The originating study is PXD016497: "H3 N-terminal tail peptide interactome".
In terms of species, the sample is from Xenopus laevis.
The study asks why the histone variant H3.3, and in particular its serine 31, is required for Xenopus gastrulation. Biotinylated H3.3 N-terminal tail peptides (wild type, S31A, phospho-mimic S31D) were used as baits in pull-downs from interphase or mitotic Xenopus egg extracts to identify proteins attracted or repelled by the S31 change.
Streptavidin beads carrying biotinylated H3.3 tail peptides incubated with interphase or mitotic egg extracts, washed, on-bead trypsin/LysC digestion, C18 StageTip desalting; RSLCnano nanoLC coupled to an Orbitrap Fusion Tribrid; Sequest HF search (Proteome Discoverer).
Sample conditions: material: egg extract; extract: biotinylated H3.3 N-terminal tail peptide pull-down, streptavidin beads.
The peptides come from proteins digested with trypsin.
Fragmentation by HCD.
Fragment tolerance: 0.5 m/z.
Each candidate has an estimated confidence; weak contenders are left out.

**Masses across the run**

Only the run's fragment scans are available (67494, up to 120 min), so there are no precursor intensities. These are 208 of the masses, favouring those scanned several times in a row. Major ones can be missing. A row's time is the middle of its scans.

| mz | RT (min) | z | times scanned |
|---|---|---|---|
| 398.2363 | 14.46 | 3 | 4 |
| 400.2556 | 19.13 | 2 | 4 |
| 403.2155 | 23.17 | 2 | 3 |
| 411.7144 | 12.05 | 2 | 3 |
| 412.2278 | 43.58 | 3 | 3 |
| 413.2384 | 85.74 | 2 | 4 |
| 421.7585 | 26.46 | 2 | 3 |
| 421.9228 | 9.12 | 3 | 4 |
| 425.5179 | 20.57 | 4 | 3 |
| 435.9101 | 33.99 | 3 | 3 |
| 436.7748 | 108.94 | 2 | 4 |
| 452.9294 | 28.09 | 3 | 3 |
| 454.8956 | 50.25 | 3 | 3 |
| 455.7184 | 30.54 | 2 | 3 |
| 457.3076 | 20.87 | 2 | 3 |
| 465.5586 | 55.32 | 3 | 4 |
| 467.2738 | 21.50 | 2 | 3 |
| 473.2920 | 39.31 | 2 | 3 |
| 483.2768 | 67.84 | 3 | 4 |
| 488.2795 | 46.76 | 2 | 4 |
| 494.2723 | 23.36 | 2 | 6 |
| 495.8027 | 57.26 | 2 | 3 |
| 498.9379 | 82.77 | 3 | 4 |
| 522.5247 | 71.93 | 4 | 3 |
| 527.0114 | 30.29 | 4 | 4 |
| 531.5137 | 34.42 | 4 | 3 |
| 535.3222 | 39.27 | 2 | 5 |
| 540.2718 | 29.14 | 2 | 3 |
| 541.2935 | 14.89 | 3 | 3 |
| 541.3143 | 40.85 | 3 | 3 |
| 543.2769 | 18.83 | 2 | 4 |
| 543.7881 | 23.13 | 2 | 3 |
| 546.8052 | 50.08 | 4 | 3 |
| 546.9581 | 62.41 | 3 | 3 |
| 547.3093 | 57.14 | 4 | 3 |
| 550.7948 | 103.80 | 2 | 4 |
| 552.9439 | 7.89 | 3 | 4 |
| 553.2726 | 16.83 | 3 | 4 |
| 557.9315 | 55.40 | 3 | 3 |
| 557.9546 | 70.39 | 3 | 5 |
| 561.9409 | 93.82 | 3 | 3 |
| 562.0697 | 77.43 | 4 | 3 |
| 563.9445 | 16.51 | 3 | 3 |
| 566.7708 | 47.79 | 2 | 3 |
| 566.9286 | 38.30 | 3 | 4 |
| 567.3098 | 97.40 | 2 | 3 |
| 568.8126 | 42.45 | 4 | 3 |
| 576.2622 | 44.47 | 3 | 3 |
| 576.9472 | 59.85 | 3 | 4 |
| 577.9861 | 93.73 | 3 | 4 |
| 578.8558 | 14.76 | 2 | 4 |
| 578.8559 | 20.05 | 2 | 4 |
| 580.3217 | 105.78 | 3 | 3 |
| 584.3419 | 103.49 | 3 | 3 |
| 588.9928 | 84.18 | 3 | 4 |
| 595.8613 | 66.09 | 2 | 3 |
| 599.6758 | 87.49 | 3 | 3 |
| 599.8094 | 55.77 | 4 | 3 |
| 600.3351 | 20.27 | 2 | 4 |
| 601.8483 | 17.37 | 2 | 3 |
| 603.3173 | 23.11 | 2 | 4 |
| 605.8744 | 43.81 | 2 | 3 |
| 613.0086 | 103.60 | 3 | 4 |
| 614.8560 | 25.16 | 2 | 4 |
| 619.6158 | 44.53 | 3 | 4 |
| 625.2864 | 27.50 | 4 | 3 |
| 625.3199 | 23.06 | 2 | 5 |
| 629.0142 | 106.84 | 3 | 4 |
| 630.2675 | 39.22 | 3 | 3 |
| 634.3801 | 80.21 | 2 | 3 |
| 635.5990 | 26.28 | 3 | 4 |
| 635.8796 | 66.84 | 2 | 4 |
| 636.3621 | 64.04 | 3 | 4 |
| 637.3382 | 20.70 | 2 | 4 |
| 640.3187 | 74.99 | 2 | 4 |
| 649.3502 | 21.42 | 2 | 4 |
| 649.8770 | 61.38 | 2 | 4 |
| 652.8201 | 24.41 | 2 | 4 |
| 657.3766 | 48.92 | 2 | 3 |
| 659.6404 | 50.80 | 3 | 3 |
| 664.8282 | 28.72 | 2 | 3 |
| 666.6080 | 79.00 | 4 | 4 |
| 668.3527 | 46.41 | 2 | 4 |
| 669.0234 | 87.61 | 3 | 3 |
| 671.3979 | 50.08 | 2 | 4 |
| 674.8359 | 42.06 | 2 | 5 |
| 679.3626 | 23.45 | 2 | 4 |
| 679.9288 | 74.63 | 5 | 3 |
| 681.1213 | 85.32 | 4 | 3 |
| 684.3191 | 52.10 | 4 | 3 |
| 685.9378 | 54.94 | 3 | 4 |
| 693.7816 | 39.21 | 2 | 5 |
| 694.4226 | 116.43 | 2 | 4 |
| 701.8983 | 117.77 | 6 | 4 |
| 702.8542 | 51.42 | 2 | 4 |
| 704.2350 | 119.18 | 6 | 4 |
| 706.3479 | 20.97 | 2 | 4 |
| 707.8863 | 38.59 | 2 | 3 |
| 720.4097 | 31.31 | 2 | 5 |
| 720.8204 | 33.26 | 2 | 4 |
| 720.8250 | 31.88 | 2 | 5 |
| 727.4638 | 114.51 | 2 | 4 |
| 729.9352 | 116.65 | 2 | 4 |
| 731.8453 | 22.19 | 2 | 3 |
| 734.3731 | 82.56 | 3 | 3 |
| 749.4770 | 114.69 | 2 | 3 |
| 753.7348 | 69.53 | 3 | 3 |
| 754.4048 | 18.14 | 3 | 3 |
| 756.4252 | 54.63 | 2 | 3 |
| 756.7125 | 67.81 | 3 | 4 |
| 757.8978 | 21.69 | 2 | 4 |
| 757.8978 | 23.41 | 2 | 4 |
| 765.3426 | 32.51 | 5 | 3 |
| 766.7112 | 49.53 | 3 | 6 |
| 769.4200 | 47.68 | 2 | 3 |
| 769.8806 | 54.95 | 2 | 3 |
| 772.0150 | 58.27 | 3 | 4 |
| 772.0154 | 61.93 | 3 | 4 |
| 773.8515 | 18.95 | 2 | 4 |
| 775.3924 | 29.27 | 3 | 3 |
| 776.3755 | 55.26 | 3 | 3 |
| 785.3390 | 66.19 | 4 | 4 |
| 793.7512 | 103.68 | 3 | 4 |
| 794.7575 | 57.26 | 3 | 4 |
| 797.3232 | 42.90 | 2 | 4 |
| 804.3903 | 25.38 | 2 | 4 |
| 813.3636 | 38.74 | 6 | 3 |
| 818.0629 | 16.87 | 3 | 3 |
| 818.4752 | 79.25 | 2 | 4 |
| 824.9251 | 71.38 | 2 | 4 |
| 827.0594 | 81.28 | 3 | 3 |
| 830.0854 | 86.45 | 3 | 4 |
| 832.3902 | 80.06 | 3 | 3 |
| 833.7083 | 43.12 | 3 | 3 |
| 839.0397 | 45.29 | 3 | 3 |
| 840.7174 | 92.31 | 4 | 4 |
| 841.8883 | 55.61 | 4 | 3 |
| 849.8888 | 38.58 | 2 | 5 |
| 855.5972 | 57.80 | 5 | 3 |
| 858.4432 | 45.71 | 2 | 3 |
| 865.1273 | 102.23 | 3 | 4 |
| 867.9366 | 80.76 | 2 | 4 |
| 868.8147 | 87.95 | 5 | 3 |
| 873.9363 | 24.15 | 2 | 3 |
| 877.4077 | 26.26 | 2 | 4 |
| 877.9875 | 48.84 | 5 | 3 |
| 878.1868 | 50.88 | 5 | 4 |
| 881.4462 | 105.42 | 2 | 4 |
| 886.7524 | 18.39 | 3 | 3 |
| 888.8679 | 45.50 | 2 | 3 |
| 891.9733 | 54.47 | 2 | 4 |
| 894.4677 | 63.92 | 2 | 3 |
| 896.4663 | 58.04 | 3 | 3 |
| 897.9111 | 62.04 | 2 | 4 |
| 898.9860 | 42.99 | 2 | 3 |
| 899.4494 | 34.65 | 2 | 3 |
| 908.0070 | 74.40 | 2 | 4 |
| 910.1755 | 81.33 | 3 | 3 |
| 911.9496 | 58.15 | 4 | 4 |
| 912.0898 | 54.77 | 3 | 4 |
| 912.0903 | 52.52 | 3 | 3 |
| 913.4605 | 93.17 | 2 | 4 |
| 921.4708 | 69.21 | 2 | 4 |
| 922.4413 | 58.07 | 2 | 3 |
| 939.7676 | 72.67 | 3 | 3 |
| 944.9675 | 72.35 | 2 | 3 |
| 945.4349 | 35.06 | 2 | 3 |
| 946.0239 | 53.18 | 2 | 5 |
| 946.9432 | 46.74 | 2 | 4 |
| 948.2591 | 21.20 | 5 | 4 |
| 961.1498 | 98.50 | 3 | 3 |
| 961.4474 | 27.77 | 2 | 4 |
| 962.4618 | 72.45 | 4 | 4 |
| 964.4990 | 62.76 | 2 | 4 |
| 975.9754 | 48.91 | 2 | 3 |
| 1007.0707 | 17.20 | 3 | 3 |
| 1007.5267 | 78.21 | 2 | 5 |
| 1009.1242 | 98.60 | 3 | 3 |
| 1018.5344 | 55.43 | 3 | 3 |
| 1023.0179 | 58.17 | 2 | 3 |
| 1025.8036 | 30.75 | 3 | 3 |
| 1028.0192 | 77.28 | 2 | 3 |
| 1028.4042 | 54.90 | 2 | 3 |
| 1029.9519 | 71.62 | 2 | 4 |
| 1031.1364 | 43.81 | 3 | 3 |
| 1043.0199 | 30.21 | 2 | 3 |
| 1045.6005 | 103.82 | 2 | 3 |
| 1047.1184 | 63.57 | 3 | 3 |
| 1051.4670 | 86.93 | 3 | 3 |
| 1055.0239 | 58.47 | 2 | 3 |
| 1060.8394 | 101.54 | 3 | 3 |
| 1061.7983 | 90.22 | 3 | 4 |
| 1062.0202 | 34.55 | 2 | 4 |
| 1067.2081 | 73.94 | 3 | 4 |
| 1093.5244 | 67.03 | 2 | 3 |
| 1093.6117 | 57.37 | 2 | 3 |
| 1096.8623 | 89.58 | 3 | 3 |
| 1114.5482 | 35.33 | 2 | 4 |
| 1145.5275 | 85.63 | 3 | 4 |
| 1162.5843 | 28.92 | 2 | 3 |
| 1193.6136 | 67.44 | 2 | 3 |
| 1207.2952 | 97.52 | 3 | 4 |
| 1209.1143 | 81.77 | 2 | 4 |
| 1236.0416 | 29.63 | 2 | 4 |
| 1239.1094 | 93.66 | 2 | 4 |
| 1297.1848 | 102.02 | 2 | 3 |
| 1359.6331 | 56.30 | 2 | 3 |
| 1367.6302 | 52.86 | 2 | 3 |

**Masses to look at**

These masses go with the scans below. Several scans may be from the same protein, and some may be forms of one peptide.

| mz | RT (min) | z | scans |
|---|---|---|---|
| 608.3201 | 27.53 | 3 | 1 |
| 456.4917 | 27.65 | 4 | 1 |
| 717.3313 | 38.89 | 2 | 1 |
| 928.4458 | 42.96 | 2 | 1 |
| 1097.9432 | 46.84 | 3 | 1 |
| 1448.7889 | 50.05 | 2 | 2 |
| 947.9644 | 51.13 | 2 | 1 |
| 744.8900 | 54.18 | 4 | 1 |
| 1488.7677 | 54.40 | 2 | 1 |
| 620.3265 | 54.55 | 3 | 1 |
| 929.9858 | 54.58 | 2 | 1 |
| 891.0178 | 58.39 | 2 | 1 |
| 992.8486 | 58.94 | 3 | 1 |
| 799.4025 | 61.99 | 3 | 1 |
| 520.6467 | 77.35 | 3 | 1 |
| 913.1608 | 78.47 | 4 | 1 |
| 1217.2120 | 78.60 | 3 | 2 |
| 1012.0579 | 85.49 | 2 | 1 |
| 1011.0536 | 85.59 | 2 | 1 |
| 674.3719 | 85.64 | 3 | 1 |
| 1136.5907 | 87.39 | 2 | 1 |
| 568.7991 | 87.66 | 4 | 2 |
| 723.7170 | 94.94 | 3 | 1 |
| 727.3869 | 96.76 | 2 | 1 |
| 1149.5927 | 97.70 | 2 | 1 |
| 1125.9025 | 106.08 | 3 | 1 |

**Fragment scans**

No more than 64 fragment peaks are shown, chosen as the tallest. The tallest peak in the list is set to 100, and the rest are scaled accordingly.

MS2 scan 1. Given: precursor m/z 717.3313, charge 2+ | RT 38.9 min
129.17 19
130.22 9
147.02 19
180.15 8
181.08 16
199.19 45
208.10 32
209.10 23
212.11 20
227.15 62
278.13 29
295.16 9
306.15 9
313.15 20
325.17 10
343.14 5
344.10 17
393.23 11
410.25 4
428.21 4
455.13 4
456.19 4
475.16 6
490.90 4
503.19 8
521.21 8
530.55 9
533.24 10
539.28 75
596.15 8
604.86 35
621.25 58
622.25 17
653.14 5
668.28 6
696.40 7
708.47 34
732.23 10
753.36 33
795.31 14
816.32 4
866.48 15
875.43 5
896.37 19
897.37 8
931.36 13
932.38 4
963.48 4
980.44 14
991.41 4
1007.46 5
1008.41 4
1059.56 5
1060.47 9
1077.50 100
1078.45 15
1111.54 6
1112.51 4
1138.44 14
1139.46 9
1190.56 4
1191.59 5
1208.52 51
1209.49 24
Peak annotations: 621.25 (y5), 1208.52 (y10), 604.86 (y10++), 708.47 (prec-H2O++), 208.10 (b2-H2O), 278.13 (y2), 1209.49 (y10 isotope), 129.17 (y1-H2O), 147.02 (y1), 896.37 (y7), 622.25 (y5 isotope), 1138.44 (b10-H2O), 795.31 (b7-H2O), 393.23 (y3 or b4-NH3), 732.23 (y6-NH3), 295.16 (a3), 306.15 (b3-NH3), 897.37 (y7 isotope), 521.21 (b5-NH3), 1111.54 (y9), 668.28 (b6-NH3), 1191.59 (y10-NH3), 1007.46 (y8-NH3), 410.25 (b4), 1190.56 (y10-H2O), 1112.51 (y9 isotope)
Best hit: QPPSQFQPMDMK
Assignment confidence: confident
From: DNA replication licensing factor mcm7-B (mcm7-b, Q7ZXB1)

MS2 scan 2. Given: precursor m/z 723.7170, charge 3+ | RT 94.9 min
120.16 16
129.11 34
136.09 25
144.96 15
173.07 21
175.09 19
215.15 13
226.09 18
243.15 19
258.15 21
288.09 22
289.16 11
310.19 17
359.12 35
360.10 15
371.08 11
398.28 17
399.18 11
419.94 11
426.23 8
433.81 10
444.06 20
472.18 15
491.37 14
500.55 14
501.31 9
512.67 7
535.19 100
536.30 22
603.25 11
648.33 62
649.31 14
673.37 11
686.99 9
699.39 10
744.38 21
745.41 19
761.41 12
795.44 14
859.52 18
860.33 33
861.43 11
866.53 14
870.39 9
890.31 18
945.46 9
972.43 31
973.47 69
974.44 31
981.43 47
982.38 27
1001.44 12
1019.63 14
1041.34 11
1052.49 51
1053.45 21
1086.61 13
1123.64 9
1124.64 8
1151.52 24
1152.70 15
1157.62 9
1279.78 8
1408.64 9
Peak annotations: 535.19 (b4 or y4), 648.33 (y5 or b5), 1052.49 (b9), 981.43 (b8), 129.11 (a1), 982.38 (b8 isotope), 136.09 (Y immonium), 1151.52 (b10), 1053.45 (b9 isotope), 744.38 (y6-NH3), 890.31 (y7), 398.28 (b6++), 310.19 (y2), 120.16 (F immonium), 1152.70 (b10 isotope), 491.37 (b8++), 795.44 (b6), 1001.44 (y8-NH3), 433.81 (b7++), 1408.64 (b12), 1279.78 (b11)
Best hit: RYTNLFADAVQELLPQYK
Assignment confidence: confident
From: DNA replication licensing factor mcm7-B (mcm7-b, Q7ZXB1) (or a close relative)

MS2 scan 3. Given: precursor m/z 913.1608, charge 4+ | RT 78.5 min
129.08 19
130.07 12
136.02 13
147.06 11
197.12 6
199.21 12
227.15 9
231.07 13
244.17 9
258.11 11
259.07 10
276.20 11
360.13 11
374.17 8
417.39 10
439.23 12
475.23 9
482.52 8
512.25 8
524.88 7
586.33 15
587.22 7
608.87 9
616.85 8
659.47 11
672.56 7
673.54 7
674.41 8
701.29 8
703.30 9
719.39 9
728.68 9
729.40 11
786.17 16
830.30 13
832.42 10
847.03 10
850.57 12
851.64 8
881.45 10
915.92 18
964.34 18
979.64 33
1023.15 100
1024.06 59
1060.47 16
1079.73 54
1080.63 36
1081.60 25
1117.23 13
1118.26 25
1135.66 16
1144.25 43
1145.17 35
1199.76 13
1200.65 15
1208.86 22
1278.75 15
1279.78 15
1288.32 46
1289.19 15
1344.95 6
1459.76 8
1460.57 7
Peak annotations: 1023.15 (y16++), 1079.73 (y17++), 1144.25 (y18++), 979.64 (y15++), 1208.86 (y19++), 129.08 (y1-H2O), 786.17 (y12++), 1060.47 (y8), 586.33 (y4), 1278.75 (y21-H2O++), 1199.76 (y19-H2O++), 830.30 (y6), 136.02 (Y immonium), 850.57 (y13++), 439.23 (y3), 147.06 (y1), 276.20 (y2), 360.13 (b6++), 258.11 (y2-H2O), 729.40 (y11++), 847.03 (b15++), 475.23 (b4), 719.39 (b6), 374.17 (b3), 482.52 (b8++)
Best hit: MNKTEDDELGTEELSEEELRQITEEDFYEK
Assignment confidence: confident
From: DNA replication licensing factor mcm7-B (mcm7-b, Q7ZXB1)

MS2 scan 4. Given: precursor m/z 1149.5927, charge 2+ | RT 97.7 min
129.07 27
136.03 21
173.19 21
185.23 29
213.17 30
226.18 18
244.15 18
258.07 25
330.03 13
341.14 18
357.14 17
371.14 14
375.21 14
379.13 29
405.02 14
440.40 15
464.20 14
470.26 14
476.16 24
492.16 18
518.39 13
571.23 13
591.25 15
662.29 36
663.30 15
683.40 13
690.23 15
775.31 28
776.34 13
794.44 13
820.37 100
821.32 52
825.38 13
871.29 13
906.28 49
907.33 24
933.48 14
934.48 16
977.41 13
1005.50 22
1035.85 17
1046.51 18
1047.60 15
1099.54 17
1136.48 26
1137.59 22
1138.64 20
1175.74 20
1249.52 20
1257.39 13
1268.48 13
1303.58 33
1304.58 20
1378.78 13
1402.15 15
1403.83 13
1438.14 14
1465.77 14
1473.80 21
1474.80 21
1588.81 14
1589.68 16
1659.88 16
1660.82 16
Peak annotations: 820.37 (y6), 821.32 (y6 isotope), 1303.58 (y10), 379.13 (b3), 1474.80 (y12 isotope), 1473.80 (y12), 1304.58 (y10 isotope), 1175.74 (y9), 492.16 (b4), 1046.51 (y8), 1659.88 (y14), 1660.82 (y14 isotope), 1589.68 (y13 isotope), 1047.60 (y8 isotope), 1588.81 (y13), 933.48 (y7), 464.20 (a4), 825.38 (b7), 977.41 (b9-H2O)
Best hit: YTNLFADAVQELLPQYKER
Assignment confidence: confident
From: DNA replication licensing factor mcm7-B (mcm7-b, Q7ZXB1) (or a close relative)

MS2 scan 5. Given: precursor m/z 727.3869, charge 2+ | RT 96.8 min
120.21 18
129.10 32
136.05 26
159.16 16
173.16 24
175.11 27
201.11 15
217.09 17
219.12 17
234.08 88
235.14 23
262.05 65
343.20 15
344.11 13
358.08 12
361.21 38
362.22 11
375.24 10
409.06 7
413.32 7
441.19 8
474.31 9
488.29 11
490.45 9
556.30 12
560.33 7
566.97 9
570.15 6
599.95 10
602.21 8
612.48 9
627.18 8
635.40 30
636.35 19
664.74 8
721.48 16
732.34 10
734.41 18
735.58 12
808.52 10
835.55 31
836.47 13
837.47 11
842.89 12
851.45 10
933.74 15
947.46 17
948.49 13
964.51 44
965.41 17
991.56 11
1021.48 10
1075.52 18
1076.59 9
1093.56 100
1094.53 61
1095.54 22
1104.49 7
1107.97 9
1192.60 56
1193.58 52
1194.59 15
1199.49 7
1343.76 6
Peak annotations: 1093.56 (y9), 234.08 (a2), 262.05 (b2 or y2), 1094.53 (y9 isotope), 1192.60 (y10), 1193.58 (y10 isotope), 964.51 (y8), 361.21 (b3), 835.55 (y7), 635.40 (y5), 175.11 (y1), 734.41 (y6), 1075.52 (y9-H2O), 947.46 (y8-NH3), 965.41 (y8 isotope), 343.20 (b3-H2O), 836.47 (y7 isotope), 362.22 (b3 isotope), 488.29 (y4), 375.24 (y3), 1076.59 (y9-H2O isotope), 602.21 (b5-NH3)
Best hit: NFVEETVFLLSR
Assignment confidence: confident
From: Vacuolar protein sorting-associated protein 41 homolog (LOC108710334, A0A8J1MMN0)

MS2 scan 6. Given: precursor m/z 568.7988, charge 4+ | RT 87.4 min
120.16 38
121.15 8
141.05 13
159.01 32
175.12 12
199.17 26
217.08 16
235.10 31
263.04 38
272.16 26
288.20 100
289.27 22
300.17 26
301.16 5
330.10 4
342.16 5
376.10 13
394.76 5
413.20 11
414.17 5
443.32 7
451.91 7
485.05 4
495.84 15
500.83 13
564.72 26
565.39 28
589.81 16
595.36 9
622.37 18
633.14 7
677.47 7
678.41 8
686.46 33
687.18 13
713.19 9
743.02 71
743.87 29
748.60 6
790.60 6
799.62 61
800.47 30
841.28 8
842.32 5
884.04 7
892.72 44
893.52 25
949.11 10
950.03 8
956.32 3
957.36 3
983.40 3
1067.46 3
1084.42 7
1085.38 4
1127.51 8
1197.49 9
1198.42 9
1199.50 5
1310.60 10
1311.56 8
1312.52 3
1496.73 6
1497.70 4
Peak annotations: 288.20 (y2), 743.02 (y12++ or b12++), 799.62 (y13++), 892.72 (y14++), 263.04 (b2), 120.16 (F immonium), 686.46 (y11++), 159.01 (W immonium), 235.10 (a2), 622.37 (y10++), 495.84 (y12+++), 500.83 (y8++), 376.10 (b3), 175.12 (y1), 949.11 (y15++), 595.36 (y14+++), 1127.51 (b9-NH3), 633.14 (y15+++), 790.60 (y13-H2O++), 983.40 (y8-NH3)
Best hit: FDLLWLIQDKPDRDNDLR
Assignment confidence: confident
From: DNA replication licensing factor mcm7-B (mcm7-b, Q7ZXB1)

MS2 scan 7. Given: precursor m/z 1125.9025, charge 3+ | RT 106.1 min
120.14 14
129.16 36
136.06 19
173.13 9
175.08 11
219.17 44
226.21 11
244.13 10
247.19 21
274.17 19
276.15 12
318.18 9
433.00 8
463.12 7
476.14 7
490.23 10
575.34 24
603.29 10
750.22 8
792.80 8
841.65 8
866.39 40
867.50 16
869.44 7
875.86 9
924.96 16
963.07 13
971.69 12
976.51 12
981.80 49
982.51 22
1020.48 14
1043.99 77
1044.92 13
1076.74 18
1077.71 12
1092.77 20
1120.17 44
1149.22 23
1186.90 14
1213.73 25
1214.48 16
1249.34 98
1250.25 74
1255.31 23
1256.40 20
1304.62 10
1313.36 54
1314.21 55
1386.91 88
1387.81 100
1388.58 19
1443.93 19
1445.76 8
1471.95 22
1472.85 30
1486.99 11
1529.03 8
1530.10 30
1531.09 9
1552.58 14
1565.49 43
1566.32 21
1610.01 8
Peak annotations: 1249.34 (y22++), 1386.91 (y24++), 1043.99 (y28+++), 1313.36 (y23++), 981.80 (y26+++), 219.17 (a2), 866.39 (y8), 1213.73 (y21++), 575.34 (a6), 1255.31 (b22++), 1149.22 (y20++), 1471.95 (y26++), 247.19 (b2), 1092.77 (y19++), 274.17 (y2), 136.06 (Y immonium), 1076.74 (y29+++), 924.96 (y24+++), 867.50 (y8 isotope), 120.14 (F immonium), 976.51 (b17++), 175.08 (y1), 1486.99 (b27++), 603.29 (b6), 490.23 (b5), 318.18 (b3), 875.86 (y23+++), 750.22 (b7)
Best hit: FVADGIFKAELNEFLTRELAEDGYSGVEVR selected as M+1
Assignment confidence: fairly confident
From: Small ribosomal subunit protein uS3A (rps3-a, P02350) (or a close relative)

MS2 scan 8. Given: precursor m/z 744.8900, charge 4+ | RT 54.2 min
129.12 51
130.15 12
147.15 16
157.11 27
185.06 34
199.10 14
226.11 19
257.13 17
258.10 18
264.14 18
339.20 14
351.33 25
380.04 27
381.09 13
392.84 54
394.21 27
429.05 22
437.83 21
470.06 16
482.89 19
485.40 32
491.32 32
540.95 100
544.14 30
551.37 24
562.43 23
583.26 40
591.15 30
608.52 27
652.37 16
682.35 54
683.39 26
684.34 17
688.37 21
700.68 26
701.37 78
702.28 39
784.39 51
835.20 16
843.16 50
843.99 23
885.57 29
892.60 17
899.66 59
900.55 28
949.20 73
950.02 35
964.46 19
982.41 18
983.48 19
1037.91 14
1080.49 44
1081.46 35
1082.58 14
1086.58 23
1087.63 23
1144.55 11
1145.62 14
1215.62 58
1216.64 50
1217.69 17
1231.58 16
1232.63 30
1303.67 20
Peak annotations: 540.95 (y9++), 701.37 (y6), 949.20 (b17++), 899.66 (b16++), 1215.62 (b11), 392.84 (y7-H3PO4++), 129.12 (y1-H2O), 784.39 (y7-H3PO4), 843.16 (b15++), 1216.64 (b11 isotope), 1080.49 (y9), 702.28 (y6 isotope), 1081.46 (y9 isotope), 491.32 (y4), 544.14 (b10++), 608.52 (b11++), 394.21 (b7++), 351.33 (y6++), 551.37 (b5), 1086.58 (b10), 562.43 (b15+++), 688.37 (b6), 437.83 (b8++), 983.48 (y8), 226.11 (b2), 258.10 (y2-NH3), 982.41 (y9-H3PO4), 257.13 (y2-H2O), 147.15 (y1), 339.20 (b3)
Best hit: KPLPDHVSIVEPKDEIVPTT[Phospho]PISEQK
Assignment confidence: fairly confident
From: Small ribosomal subunit protein uS3A (rps3-a, P02350) (or a close relative)

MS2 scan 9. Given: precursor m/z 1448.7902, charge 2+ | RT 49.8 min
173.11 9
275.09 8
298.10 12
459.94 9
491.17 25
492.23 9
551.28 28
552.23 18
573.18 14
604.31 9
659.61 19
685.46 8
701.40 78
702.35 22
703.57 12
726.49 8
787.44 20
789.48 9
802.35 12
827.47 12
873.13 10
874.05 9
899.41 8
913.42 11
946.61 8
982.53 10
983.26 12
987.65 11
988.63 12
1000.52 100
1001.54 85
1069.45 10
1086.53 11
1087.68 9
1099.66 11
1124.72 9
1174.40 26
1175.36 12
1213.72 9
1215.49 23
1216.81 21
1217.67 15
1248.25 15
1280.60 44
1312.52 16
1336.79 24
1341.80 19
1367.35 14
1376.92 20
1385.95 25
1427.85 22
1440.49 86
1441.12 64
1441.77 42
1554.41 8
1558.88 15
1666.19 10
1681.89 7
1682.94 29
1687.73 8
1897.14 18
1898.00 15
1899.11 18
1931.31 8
Compared with scan 8, this peptide measures about 79.97 Da lighter. Shared peaks include that scan's b5, b10, b11, b16++, y4 and y6. Moved by the same mass: scan 8's y9 to 1000.52.
Peak annotations: 1000.52 (y9), 701.40 (y6), 1441.12 (b13), 551.28 (b5), 491.17 (y4), 1215.49 (b11), 702.35 (y6 isotope), 787.44 (b7), 1341.80 (y12), 1897.14 (b17), 1312.52 (b12), 1898.00 (b17 isotope), 802.35 (y7), 1086.53 (b10), 1099.66 (y10), 987.65 (b9), 982.53 (y9-H2O), 1069.45 (b10-NH3), 492.23 (y4 isotope), 604.31 (y5), 1087.68 (b10 isotope), 899.41 (b16++), 275.09 (y2), 946.61 (y17-H2O++), 1681.89 (y15)
Best hit: KPLPDHVSIVEPKDEIVPTTPISEQK
Assignment confidence: confident
From: Small ribosomal subunit protein uS3A (rps3-a, P02350) (or a close relative)

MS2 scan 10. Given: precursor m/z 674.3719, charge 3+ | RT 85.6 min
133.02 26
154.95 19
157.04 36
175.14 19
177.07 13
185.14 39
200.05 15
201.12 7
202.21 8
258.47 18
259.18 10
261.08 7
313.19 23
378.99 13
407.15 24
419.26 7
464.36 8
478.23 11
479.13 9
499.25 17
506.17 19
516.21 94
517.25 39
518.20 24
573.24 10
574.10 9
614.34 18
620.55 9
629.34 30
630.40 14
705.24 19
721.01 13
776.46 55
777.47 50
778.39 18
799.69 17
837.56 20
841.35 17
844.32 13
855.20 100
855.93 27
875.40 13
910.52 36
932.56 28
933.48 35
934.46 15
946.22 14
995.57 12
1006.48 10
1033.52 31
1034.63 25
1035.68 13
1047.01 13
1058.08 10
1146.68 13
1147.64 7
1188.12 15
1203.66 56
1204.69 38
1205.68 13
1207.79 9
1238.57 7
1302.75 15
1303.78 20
Peak annotations: 855.20 (y16++), 516.21 (y4), 1203.66 (y11), 776.46 (y6), 185.14 (b2), 517.25 (y4 isotope), 1204.69 (y11 isotope), 157.04 (a2 or y1-H2O), 1033.52 (y9), 629.34 (y5), 932.56 (y8), 1034.63 (y9 isotope), 313.19 (b3), 175.14 (y1), 614.34 (b13-H2O++), 499.25 (y4-NH3), 1302.75 (y12), 630.40 (y5 isotope), 875.40 (b9), 1146.68 (y10 or b12), 419.26 (y3)
Best hit: LAQPGDHVGITGVFLPMLR
Assignment confidence: confident
From: DNA replication licensing factor mcm7-B (mcm7-b, Q7ZXB1) (or a close relative)

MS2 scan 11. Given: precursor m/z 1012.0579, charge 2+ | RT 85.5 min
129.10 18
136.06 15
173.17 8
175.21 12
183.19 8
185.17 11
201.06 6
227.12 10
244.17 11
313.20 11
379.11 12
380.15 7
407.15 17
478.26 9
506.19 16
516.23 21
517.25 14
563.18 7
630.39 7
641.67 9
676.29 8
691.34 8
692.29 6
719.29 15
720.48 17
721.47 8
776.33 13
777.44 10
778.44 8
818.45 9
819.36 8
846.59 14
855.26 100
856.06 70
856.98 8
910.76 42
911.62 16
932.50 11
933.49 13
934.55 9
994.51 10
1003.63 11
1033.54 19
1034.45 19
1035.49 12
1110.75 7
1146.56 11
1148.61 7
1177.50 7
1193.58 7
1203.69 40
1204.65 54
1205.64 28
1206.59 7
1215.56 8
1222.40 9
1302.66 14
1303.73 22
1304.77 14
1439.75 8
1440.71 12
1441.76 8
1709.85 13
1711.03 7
Peak annotations: 855.26 (y16++), 1203.69 (y11), 516.23 (y4), 1033.54 (y9), 720.48 (y13++), 719.29 (b7), 1302.66 (y12), 776.33 (y6), 175.21 (y1), 1146.56 (b12 or y10), 932.50 (y8), 185.17 (b2), 313.20 (b3), 818.45 (b8), 691.34 (a7), 1439.75 (y13)
Best hit: LAQPGDHVGITGVFLPMLR selected as M+2
Assignment confidence: confident
From: DNA replication licensing factor mcm7-B (mcm7-b, Q7ZXB1) (or a close relative)

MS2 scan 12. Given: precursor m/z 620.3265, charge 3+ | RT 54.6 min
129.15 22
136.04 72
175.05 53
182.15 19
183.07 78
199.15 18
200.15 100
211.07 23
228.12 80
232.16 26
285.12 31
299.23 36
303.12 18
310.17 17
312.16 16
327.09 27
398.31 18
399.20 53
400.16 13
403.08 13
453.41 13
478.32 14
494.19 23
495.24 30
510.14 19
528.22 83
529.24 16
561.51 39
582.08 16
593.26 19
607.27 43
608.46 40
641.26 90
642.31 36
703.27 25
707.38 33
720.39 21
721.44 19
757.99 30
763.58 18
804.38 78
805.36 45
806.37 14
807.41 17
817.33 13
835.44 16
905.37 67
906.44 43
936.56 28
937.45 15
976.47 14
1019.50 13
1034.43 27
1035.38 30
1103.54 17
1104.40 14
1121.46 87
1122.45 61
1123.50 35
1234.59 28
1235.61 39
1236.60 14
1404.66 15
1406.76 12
Peak annotations: 200.15 (a2 or y3++), 641.26 (y5), 1121.46 (y9), 528.22 (y4), 228.12 (b2), 804.38 (y6), 136.04 (Y immonium), 905.37 (y7), 1122.45 (y9 isotope), 175.05 (y1), 399.20 (y3), 805.36 (y6 isotope), 607.27 (b6-H2O), 906.44 (y7 isotope), 561.51 (y9++), 299.23 (a3), 642.31 (y5 isotope), 495.24 (b5-NH3), 757.99 (y13-H2O++), 1234.59 (y10), 1034.43 (y8), 327.09 (b3), 703.27 (y12++), 211.07 (b2-NH3), 494.19 (b5-H2O), 720.39 (b7-H2O), 510.14 (y4-H2O), 310.17 (b3-NH3), 807.41 (b8-H2O or y14-H2O++), 312.16 (y2), 529.24 (y4 isotope), 1404.66 (y12), 400.16 (y3 isotope), 453.41 (y7++)
Best hit: QVVQGLLSETYLESHR
Assignment confidence: confident
From: DNA replication licensing factor mcm7-B (mcm7-b, Q7ZXB1)

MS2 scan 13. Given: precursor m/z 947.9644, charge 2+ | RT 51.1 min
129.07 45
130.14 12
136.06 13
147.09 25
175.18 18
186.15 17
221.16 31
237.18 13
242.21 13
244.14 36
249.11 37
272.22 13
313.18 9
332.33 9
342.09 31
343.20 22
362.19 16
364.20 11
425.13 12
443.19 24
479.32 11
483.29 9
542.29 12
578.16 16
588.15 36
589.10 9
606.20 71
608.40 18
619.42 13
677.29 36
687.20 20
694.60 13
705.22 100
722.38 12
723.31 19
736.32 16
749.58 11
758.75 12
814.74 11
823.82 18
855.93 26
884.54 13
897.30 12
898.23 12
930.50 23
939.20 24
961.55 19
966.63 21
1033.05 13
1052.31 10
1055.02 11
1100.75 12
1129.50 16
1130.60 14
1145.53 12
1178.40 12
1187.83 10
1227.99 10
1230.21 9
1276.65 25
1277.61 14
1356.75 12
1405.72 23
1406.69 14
Peak annotations: 129.07 (y1-H2O), 249.11 (b2), 221.16 (a2), 1276.65 (y10), 147.09 (y1), 939.20 (prec-H2O++), 1405.72 (y11), 966.63 (y8), 723.31 (y6), 608.40 (y5), 362.19 (b3), 1129.50 (y9), 1406.69 (y11 isotope), 1277.61 (y10 isotope), 1130.60 (y9 isotope), 619.42 (b5), 136.06 (Y immonium), 479.32 (y4), 332.33 (y3)
Best hit: TFLQEFYKDDEFGKK
Assignment confidence: confident
From: DNA replication licensing factor mcm7-B (mcm7-b, Q7ZXB1)

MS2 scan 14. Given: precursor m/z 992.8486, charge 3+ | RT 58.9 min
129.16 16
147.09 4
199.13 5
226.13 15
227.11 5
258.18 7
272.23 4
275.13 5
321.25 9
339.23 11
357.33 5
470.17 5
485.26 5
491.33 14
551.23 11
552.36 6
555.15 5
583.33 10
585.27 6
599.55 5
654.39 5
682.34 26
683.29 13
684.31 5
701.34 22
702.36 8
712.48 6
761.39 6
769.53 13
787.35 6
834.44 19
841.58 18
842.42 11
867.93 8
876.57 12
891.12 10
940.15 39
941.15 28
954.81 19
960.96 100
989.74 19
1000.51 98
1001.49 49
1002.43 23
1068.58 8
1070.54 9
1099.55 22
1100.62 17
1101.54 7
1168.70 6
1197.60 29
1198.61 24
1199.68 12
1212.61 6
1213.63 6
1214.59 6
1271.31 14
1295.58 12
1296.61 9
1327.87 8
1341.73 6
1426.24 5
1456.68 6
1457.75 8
The same neutral mass as scan 8, in a different charge state, but 5 min later. A modification may sit on another residue here, which would move the fragments between the two sites. The peaks in common include scan 8's b2, b3, b5, y1, y4 and y6.
Peak annotations: 1000.51 (y9), 1001.49 (y9 isotope), 1197.60 (b11-H3PO4), 1198.61 (b11-H3PO4 isotope), 701.34 (y6), 1099.55 (y10), 834.44 (b15-H3PO4++), 841.58 (y15++), 1100.62 (y10 isotope), 129.16 (y1-H2O or y2-H2O++), 226.13 (b2), 491.33 (y4), 1271.31 (y22++), 769.53 (b14-H3PO4++), 1295.58 (b11), 339.23 (b3), 551.23 (b5), 1296.61 (b11 isotope), 321.25 (b3-H2O), 1068.58 (b10-H3PO4), 702.36 (y6 isotope), 258.18 (y2-NH3), 1213.63 (y21++), 787.35 (b7), 761.39 (b13++), 1456.68 (y13), 1341.73 (y12), 1212.61 (y11), 599.55 (b11-H3PO4++), 275.13 (y2), 485.26 (b9-H3PO4++), 147.09 (y1)
Best hit: KPLPDHVS[Phospho]IVEPKDEIVPTTPISEQK
Assignment confidence: fairly confident
From: Small ribosomal subunit protein uS3A (rps3-a, P02350) (or a close relative)

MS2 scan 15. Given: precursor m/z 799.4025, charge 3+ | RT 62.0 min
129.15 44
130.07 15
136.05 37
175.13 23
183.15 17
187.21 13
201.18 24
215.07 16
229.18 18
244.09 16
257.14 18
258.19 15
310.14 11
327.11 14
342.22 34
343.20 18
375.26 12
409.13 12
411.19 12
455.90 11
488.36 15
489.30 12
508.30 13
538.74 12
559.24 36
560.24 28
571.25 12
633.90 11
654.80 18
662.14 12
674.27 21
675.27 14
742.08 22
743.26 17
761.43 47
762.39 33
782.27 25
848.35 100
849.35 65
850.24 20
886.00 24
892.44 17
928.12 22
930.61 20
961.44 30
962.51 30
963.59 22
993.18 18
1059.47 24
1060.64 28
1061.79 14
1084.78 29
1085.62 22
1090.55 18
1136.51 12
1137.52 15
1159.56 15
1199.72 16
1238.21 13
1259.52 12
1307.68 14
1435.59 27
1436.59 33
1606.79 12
Peak annotations: 848.35 (y8), 849.35 (y8 isotope), 761.43 (y7), 559.24 (y5), 342.22 (b3), 961.44 (y9), 1084.78 (y20++), 1435.59 (b13), 175.13 (y1), 674.27 (y6), 229.18 (b2), 1090.55 (y10 or b10), 257.14 (y2-NH3), 488.36 (y4), 375.26 (y3)
Best hit: LDIIQAHPDSSEEISSDAITVR
Assignment confidence: confident
From: Vacuolar protein sorting-associated protein 41 homolog (LOC108710334, A0A8J1MMN0)

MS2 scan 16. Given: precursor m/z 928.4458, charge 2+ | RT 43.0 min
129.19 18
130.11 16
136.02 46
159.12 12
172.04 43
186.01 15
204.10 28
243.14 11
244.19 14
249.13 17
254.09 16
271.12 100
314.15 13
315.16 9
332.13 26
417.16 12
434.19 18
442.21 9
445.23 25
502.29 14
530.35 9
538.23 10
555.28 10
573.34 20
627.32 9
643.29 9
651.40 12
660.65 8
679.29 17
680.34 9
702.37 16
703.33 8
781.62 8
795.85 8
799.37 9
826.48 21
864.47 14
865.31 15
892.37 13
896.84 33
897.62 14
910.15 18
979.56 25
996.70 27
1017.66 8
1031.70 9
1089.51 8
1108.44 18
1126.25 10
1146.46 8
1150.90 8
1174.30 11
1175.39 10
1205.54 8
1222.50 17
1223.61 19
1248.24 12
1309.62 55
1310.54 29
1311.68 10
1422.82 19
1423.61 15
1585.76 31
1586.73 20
Peak annotations: 271.12 (b3), 1309.62 (y11), 136.02 (Y immonium), 172.04 (b2), 1585.76 (y13), 1310.54 (y11 isotope), 204.10 (y2), 332.13 (y3), 979.56 (y8), 445.23 (y4), 1586.73 (y13 isotope), 573.34 (y5), 1422.82 (y12), 434.19 (b4), 1108.44 (y9), 129.19 (y1-H2O), 1222.50 (y10), 702.37 (y6), 254.09 (b3-NH3), 865.31 (y7), 186.01 (y2-H2O), 314.15 (y3-H2O), 417.16 (b4-NH3), 243.14 (a3), 555.28 (y5-H2O), 530.35 (b5-NH3), 703.33 (y6 isotope), 1205.54 (y10-NH3)
Best hit: NGVYLSNENYEQLQGK
Assignment confidence: confident
From: Kinesin-like protein KIF11-A (kif11-a, Q91783)

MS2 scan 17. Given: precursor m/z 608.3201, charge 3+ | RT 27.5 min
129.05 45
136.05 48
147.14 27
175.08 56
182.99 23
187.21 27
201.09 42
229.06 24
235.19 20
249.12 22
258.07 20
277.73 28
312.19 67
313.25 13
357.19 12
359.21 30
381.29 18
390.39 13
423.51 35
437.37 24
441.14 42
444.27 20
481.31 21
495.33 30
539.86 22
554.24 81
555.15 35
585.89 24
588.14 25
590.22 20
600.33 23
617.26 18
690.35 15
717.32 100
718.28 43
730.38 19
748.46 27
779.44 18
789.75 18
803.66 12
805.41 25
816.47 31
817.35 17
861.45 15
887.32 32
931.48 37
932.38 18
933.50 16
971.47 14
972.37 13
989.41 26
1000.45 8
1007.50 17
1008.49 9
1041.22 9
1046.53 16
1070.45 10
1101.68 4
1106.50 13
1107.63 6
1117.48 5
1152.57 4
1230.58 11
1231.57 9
Peak annotations: 717.32 (y5), 554.24 (y4), 312.19 (y2), 175.08 (y1), 136.05 (Y immonium), 718.28 (y5 isotope), 441.14 (y3), 201.09 (a2), 931.48 (y7), 555.15 (y4 isotope), 816.47 (y6), 359.21 (y5++), 495.33 (b9-H2O++), 277.73 (y4++), 748.46 (y12++), 229.06 (b2), 932.38 (y7 isotope), 381.29 (b7-H2O++), 779.44 (b7), 817.35 (y6 isotope), 1007.50 (b9), 690.35 (b6-H2O), 390.39 (b7++), 1106.50 (b10), 1230.58 (y10), 1008.49 (b9 isotope), 1231.57 (y10 isotope), 1107.63 (b10 isotope)
Best hit: EVVHKDALDVYIEHR
Assignment confidence: confident
From: DNA replication licensing factor mcm7-B (mcm7-b, Q7ZXB1) (or a close relative)

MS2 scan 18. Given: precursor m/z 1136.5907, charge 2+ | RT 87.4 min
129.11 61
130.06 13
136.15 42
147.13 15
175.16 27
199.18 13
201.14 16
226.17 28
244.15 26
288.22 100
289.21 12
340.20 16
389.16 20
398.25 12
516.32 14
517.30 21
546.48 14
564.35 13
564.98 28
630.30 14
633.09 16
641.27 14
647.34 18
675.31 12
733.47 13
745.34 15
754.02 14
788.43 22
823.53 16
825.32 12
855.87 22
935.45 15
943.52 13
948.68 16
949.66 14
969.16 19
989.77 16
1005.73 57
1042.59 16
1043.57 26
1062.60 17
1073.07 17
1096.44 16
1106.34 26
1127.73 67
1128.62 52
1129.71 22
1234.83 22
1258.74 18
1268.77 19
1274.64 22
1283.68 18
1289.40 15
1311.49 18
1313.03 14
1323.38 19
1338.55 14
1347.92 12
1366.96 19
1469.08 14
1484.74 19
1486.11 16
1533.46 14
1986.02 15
Peak annotations: 288.22 (y2), 1127.73 (prec-H2O++), 1005.73 (y16++), 1128.62 (y9), 564.98 (y9++), 175.16 (y1), 788.43 (y6 or b6), 1129.71 (y9 isotope), 517.30 (y4), 1484.74 (y12), 647.34 (a5), 675.31 (b5)
Best hit: FDLLWLIQDKPDRDNDLR
Assignment confidence: confident
From: DNA replication licensing factor mcm7-B (mcm7-b, Q7ZXB1)

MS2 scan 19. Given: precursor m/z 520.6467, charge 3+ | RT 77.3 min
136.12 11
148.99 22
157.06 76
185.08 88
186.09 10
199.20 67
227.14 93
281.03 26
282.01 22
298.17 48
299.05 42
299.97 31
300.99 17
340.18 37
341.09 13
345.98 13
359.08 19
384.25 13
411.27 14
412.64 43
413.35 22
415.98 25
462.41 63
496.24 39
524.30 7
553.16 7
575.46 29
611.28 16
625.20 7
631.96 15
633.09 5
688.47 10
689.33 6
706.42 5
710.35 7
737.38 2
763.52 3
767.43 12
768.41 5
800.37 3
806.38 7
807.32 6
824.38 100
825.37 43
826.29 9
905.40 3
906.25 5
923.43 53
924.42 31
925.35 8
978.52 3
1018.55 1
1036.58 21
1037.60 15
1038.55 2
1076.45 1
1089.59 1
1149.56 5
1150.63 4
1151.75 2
Peak annotations: 824.38 (y8), 185.08 (b2), 157.06 (a2 or y1-H2O), 462.41 (y9++), 923.43 (y9), 298.17 (b3), 412.64 (y8++), 825.37 (y8 isotope), 496.24 (y4), 924.42 (y9 isotope), 575.46 (y11++), 1036.58 (y10), 359.08 (y3), 611.28 (y5), 1037.60 (y10 isotope), 631.96 (y12++), 411.27 (b4), 384.25 (y7++), 767.43 (y7), 688.47 (y13++), 524.30 (b5), 806.38 (y8-H2O), 710.35 (y6), 768.41 (y7 isotope), 1149.56 (y11), 1150.63 (y11 isotope), 905.40 (y9-H2O), 1018.55 (y10-H2O)
Best hit: ALLLLLVGGVDHSPR
Assignment confidence: confident
From: DNA replication licensing factor mcm7-B (mcm7-b, Q7ZXB1)

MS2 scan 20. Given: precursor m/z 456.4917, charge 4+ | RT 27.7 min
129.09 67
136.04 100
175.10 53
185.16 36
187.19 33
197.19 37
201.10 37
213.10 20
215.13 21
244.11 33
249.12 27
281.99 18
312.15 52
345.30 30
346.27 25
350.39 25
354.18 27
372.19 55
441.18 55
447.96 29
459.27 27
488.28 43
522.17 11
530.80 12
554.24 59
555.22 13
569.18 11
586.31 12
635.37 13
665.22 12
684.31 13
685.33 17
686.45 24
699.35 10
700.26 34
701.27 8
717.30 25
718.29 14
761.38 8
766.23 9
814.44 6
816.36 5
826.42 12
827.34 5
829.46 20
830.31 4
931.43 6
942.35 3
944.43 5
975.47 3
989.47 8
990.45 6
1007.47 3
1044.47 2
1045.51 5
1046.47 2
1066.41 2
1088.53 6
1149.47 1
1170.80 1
The same neutral mass as scan 17, at another charge and at about the same time. The peaks in common include scan 17's b9, y1, y2, y3, y4, y5, y6 and y7.
Peak annotations: 136.04 (Y immonium), 554.24 (y4), 441.18 (y3), 175.10 (y1), 312.15 (y2), 201.10 (a2), 700.26 (y5-NH3), 717.30 (y5), 718.29 (y5 isotope), 555.22 (y4 isotope), 635.37 (b11++), 699.35 (y5-H2O), 761.38 (b7-H2O), 701.27 (y5-NH3 isotope), 989.47 (b9-H2O), 931.43 (y7), 1088.53 (b10-H2O), 816.36 (y6), 1007.47 (b9), 1044.47 (y8)
Best hit: EVVHKDALDVYIEHR
Assignment confidence: confident
From: DNA replication licensing factor mcm7-B (mcm7-b, Q7ZXB1) (or a close relative)

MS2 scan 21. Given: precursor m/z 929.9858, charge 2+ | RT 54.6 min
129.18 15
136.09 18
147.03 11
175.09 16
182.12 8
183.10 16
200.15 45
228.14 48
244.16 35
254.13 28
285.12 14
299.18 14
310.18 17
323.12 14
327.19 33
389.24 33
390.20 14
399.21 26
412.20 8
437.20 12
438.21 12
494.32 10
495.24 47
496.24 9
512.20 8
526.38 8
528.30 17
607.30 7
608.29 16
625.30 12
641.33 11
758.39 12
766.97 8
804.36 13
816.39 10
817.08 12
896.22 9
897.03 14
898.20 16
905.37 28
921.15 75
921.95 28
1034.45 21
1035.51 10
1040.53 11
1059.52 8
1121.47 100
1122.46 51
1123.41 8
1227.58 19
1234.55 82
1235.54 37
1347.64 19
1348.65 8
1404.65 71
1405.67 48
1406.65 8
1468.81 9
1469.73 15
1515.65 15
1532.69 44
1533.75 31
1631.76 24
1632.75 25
Same neutral mass as scan 12, in a different charge state and at about the same time. The peaks in common include that scan's y4, y5, y6, y7, y8, y9, y10 and y12.
Peak annotations: 1121.47 (y9), 1234.55 (y10), 921.15 (prec-H2O++), 1404.65 (y12), 1122.46 (y9 isotope), 228.14 (b2), 1405.67 (y12 isotope), 495.24 (b5-NH3), 200.15 (a2), 1532.69 (y13), 1235.54 (y10 isotope), 327.19 (b3), 1533.75 (y13 isotope), 905.37 (y7), 399.21 (y3), 1632.75 (y14 isotope), 1631.76 (y14), 1034.45 (y8), 1347.64 (y11), 136.09 (Y immonium), 528.30 (y4), 310.18 (b3-NH3), 608.29 (b6-NH3), 175.09 (y1), 1515.65 (y13-NH3), 299.18 (a3), 804.36 (y6), 437.20 (b4-H2O), 625.30 (b6), 641.33 (y5), 494.32 (b5-H2O), 816.39 (y14++), 1035.51 (y8 isotope), 496.24 (b5-NH3 isotope), 766.97 (y13++), 1348.65 (y11 isotope), 512.20 (b5), 607.30 (b6-H2O)
Best hit: QVVQGLLSETYLESHR
Assignment confidence: confident
From: DNA replication licensing factor mcm7-B (mcm7-b, Q7ZXB1)

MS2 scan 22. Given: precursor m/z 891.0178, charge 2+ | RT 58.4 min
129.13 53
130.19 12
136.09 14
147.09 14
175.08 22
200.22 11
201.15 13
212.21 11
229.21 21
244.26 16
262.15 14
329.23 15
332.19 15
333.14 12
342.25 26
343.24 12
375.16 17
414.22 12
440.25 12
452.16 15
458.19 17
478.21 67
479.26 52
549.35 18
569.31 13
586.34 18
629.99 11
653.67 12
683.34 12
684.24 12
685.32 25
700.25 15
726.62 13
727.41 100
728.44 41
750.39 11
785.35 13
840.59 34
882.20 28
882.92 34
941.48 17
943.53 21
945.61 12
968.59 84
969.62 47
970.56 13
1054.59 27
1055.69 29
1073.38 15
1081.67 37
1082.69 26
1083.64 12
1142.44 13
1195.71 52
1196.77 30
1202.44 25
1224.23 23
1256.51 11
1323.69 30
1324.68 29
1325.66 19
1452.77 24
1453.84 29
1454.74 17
Peak annotations: 727.41 (y7), 968.59 (y9), 1195.71 (y11), 969.62 (y9 isotope), 728.44 (y7 isotope), 1081.67 (y10), 840.59 (y8), 882.92 (prec-NH3++), 1323.69 (y12), 1196.77 (y11 isotope), 1324.68 (y12 isotope), 882.20 (prec-H2O++), 1054.59 (b9), 1082.69 (y10 isotope), 1452.77 (y13), 175.08 (y1), 586.34 (b5), 375.16 (y3), 941.48 (b8), 458.19 (b4), 700.25 (b6), 329.23 (b3), 262.15 (y2), 785.35 (a7), 569.31 (b5-NH3), 440.25 (b4-H2O), 683.34 (b6-NH3), 212.21 (b2-H2O)
Best hit: KTVEQNIQLPAALLSR
Assignment confidence: confident
From: DNA replication licensing factor mcm7-B (mcm7-b, Q7ZXB1) (or a close relative)

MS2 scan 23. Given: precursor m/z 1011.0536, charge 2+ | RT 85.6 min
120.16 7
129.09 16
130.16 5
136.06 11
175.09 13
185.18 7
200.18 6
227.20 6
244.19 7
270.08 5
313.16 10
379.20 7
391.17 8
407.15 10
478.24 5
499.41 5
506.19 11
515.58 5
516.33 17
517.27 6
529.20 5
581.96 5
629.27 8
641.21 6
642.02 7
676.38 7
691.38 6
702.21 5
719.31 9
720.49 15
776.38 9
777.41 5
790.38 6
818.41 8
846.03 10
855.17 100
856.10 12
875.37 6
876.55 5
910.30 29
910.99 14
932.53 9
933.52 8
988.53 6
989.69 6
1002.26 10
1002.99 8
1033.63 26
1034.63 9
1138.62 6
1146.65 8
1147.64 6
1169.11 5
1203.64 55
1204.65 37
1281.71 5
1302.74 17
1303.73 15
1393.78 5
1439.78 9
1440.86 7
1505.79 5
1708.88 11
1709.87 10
Same neutral mass as scan 10, in a different charge state and at about the same time. Recurring here: that scan's y4, y5, y6, y8, y9, y11, y12 and y16++.
Peak annotations: 855.17 (y16++), 1203.64 (y11), 1204.65 (y11 isotope), 1033.63 (y9), 516.33 (y4), 1302.74 (y12), 1303.73 (y12 isotope), 720.49 (y13++), 175.09 (y1), 1708.88 (y16), 1002.26 (prec-H2O++), 313.16 (b3), 846.03 (y16-H2O++), 1709.87 (y16 isotope), 1439.78 (y13), 776.38 (y6), 1034.63 (y9 isotope), 932.53 (y8), 719.31 (b7), 1002.99 (prec-NH3++), 629.27 (y5), 818.41 (b8), 1440.86 (y13 isotope), 120.16 (F immonium), 185.18 (b2), 875.37 (b9), 988.53 (b10), 691.38 (a7), 790.38 (a8), 1505.79 (b15), 777.41 (y6 isotope), 702.21 (b7-NH3), 270.08 (y2-H2O)
Best hit: LAQPGDHVGITGVFLPMLR
Assignment confidence: confident
From: DNA replication licensing factor mcm7-B (mcm7-b, Q7ZXB1) (or a close relative)

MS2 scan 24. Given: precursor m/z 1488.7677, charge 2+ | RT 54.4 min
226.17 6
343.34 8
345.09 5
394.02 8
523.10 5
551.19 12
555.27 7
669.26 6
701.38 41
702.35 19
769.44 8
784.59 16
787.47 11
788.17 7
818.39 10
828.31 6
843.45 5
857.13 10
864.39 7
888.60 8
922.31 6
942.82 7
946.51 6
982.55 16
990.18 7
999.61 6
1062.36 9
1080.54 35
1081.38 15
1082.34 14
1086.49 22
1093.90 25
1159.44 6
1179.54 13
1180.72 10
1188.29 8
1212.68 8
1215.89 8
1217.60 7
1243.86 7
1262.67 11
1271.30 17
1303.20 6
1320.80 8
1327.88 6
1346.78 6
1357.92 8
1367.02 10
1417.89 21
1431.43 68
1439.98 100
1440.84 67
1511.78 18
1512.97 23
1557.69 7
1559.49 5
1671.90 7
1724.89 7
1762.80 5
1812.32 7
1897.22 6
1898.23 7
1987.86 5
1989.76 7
Same neutral mass as scan 14, at another charge, but 5 min earlier. A modification may sit on another residue here, which would move the fragments between the two sites. Recurring here: scan 14's b2, b5, b7, y6 and y22++.
Peak annotations: 1439.98 (prec-H3PO4++), 701.38 (y6), 1080.54 (y9), 1086.49 (b10), 702.35 (y6 isotope), 1271.30 (y22++), 982.55 (y9-H3PO4), 1081.38 (y9 isotope), 1179.54 (y10), 551.19 (b5), 787.47 (b7), 1180.72 (y10 isotope), 769.44 (b7-H2O), 1898.23 (b17 isotope), 864.39 (y7-H2O), 226.17 (b2), 1897.22 (b17)
Best hit: KPLPDHVSIVEPKDEIVPTT[Phospho]PISEQK
Assignment confidence: fairly confident
From: Small ribosomal subunit protein uS3A (rps3-a, P02350) (or a close relative)

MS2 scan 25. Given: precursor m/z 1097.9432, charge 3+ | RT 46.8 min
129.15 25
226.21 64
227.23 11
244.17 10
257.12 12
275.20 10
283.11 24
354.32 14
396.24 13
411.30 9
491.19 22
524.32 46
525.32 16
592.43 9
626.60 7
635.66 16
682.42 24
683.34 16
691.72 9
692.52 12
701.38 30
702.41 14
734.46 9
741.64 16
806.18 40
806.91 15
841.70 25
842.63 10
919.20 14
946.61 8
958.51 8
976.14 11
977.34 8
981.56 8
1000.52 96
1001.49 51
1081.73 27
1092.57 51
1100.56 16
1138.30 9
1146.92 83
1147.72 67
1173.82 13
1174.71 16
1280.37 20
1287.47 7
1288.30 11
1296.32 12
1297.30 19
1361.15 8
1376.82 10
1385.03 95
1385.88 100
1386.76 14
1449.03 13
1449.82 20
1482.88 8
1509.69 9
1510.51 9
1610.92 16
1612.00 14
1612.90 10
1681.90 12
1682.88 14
Against scan 9, the neutral mass is about 395.24 Da heavier. The peaks in common include scan 9's y2, y4, y6, y9 and y15. Moved by the same mass: scan 9's b5 to 946.61 (b9 here), b11 to 1610.92 (b15 here).
Peak annotations: 1000.52 (y9), 1385.03 (y25++), 1146.92 (b21++), 1001.49 (y9 isotope), 524.32 (b5), 806.18 (b15++), 701.38 (y6), 841.70 (y15++), 491.19 (y4), 741.64 (b14++), 525.32 (b5 isotope), 1610.92 (b15), 635.66 (b12++), 1682.88 (y15 isotope), 702.41 (y6 isotope), 1612.00 (b15 isotope), 1449.03 (y26++), 1173.82 (y21++), 396.24 (b4), 1296.32 (b24++), 257.12 (y2-H2O), 1681.90 (y15), 976.14 (b18++), 275.20 (y2), 1509.69 (b28++), 734.46 (b7), 946.61 (b9), 1287.47 (b24-H2O++), 626.60 (b12-H2O++)
Best hit: IGPKKPLPDHVSIVEPKDEIVPTTPISEQK
Assignment confidence: fairly confident
From: Small ribosomal subunit protein uS3A (rps3-a, P02350) (or a close relative)

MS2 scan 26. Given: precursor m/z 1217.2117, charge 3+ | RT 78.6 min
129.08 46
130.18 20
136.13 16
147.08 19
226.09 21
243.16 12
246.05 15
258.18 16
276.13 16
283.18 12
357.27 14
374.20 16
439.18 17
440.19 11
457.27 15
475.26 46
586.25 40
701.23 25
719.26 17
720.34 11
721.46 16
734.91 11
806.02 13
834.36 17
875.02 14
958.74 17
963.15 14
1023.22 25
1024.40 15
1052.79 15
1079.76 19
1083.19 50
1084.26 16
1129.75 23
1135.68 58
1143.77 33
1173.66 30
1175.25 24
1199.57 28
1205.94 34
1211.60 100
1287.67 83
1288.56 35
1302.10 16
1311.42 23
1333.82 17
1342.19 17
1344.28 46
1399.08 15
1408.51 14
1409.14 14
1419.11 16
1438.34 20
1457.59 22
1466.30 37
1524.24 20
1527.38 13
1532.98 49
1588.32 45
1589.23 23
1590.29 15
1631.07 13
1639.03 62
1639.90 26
Same neutral mass as scan 3, in a different charge state and at about the same time. Shared peaks include that scan's b6, y1, y2, y3, y4, y16++, y17++ and y18++.
Peak annotations: 1211.60 (prec-H2O+++), 1287.67 (y21++), 1639.03 (y27++), 1135.68 (y28+++), 1532.98 (b26++), 129.08 (y1-H2O), 1344.28 (y22++), 475.26 (b4), 1588.32 (y26++), 586.25 (y4), 1466.30 (y24++), 1143.77 (y18++), 1173.66 (y9 or y29+++), 1199.57 (y19-H2O++), 701.23 (y5), 1023.22 (y16++), 1175.25 (b20++), 1457.59 (y11), 147.08 (y1), 1079.76 (y17++), 834.36 (b7), 439.18 (y3), 719.26 (b6), 258.18 (y2-H2O), 136.13 (Y immonium), 374.20 (b3), 276.13 (y2), 457.27 (b4-H2O), 246.05 (b2), 1408.51 (y23++), 357.27 (b3-NH3), 963.15 (b8)
Best hit: MNKTEDDELGTEELSEEELRQITEEDFYEK
Assignment confidence: confident
From: DNA replication licensing factor mcm7-B (mcm7-b, Q7ZXB1)

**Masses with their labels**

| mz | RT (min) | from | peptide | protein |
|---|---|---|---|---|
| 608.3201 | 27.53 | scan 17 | EVVHKDALDVYIEHR | mcm7-b (or a close relative) |
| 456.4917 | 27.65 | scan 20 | EVVHKDALDVYIEHR | mcm7-b (or a close relative) |
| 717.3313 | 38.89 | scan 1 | QPPSQFQPMDMK | mcm7-b |
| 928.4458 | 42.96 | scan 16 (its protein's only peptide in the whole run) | NGVYLSNENYEQLQGK | kif11-a (rests on one peptide) |
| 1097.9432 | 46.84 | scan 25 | IGPKKPLPDHVSIVEPKDEIVPTTPISEQK | rps3-a (or a close relative) |
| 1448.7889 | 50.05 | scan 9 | KPLPDHVSIVEPKDEIVPTTPISEQK | rps3-a (or a close relative) |
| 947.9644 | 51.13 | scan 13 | TFLQEFYKDDEFGKK | mcm7-b |
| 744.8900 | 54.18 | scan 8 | KPLPDHVSIVEPKDEIVPTT[Phospho]PISEQK | rps3-a (or a close relative) |
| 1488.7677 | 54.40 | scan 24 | KPLPDHVSIVEPKDEIVPTT[Phospho]PISEQK | rps3-a (or a close relative) |
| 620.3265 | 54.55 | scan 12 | QVVQGLLSETYLESHR | mcm7-b |
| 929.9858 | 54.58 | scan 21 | QVVQGLLSETYLESHR | mcm7-b |
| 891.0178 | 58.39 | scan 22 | KTVEQNIQLPAALLSR | mcm7-b (or a close relative) |
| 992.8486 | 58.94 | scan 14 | KPLPDHVS[Phospho]IVEPKDEIVPTTPISEQK | rps3-a (or a close relative) |
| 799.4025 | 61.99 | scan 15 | LDIIQAHPDSSEEISSDAITVR | Vacuolar protein sorting-associated protein 41 homolog (A0A8J1MMN0) |
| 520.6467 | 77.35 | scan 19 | ALLLLLVGGVDHSPR | mcm7-b |
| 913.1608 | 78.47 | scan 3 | MNKTEDDELGTEELSEEELRQITEEDFYEK | mcm7-b |
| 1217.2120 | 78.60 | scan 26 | MNKTEDDELGTEELSEEELRQITEEDFYEK | mcm7-b |
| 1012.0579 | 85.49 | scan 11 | LAQPGDHVGITGVFLPMLR selected as M+2 | mcm7-b (or a close relative) |
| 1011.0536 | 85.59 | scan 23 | LAQPGDHVGITGVFLPMLR | mcm7-b (or a close relative) |
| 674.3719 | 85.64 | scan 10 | LAQPGDHVGITGVFLPMLR | mcm7-b (or a close relative) |
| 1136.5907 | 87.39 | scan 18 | FDLLWLIQDKPDRDNDLR | mcm7-b |
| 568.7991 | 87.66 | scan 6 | FDLLWLIQDKPDRDNDLR | mcm7-b |
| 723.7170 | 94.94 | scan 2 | RYTNLFADAVQELLPQYK | mcm7-b (or a close relative) |
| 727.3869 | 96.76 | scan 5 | NFVEETVFLLSR | Vacuolar protein sorting-associated protein 41 homolog (A0A8J1MMN0) |
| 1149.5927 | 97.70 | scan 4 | YTNLFADAVQELLPQYKER | mcm7-b (or a close relative) |
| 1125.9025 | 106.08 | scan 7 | FVADGIFKAELNEFLTRELAEDGYSGVEVR selected as M+1 | rps3-a (or a close relative) |

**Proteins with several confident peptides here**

- Scans 1, 2, 3, 4, 6, 10, 11, 12, 13, 17, 18, 19, 20, 21, 22, 23 and 26: 11 peptides of DNA replication licensing factor mcm7-B (mcm7-b, Q7ZXB1). These scans cover residues 14-28, 71-105, 263-281, 286-301, 305-334, 352-366, 498-531 and 545-556 of its 720 residues. 5 of the peptides could also come from a close relative.
- Scans 5 and 15: 2 peptides of Vacuolar protein sorting-associated protein 41 homolog (LOC108710334, A0A8J1MMN0). These scans cover residues 335-356 and 682-693 of its 885 residues.
- Scans 7, 8, 9, 14, 24 and 25: 3 peptides of Small ribosomal subunit protein uS3A (rps3-a, P02350). These scans cover residues 11-40 and 198-227 of its 246 residues. Each could also come from a close relative.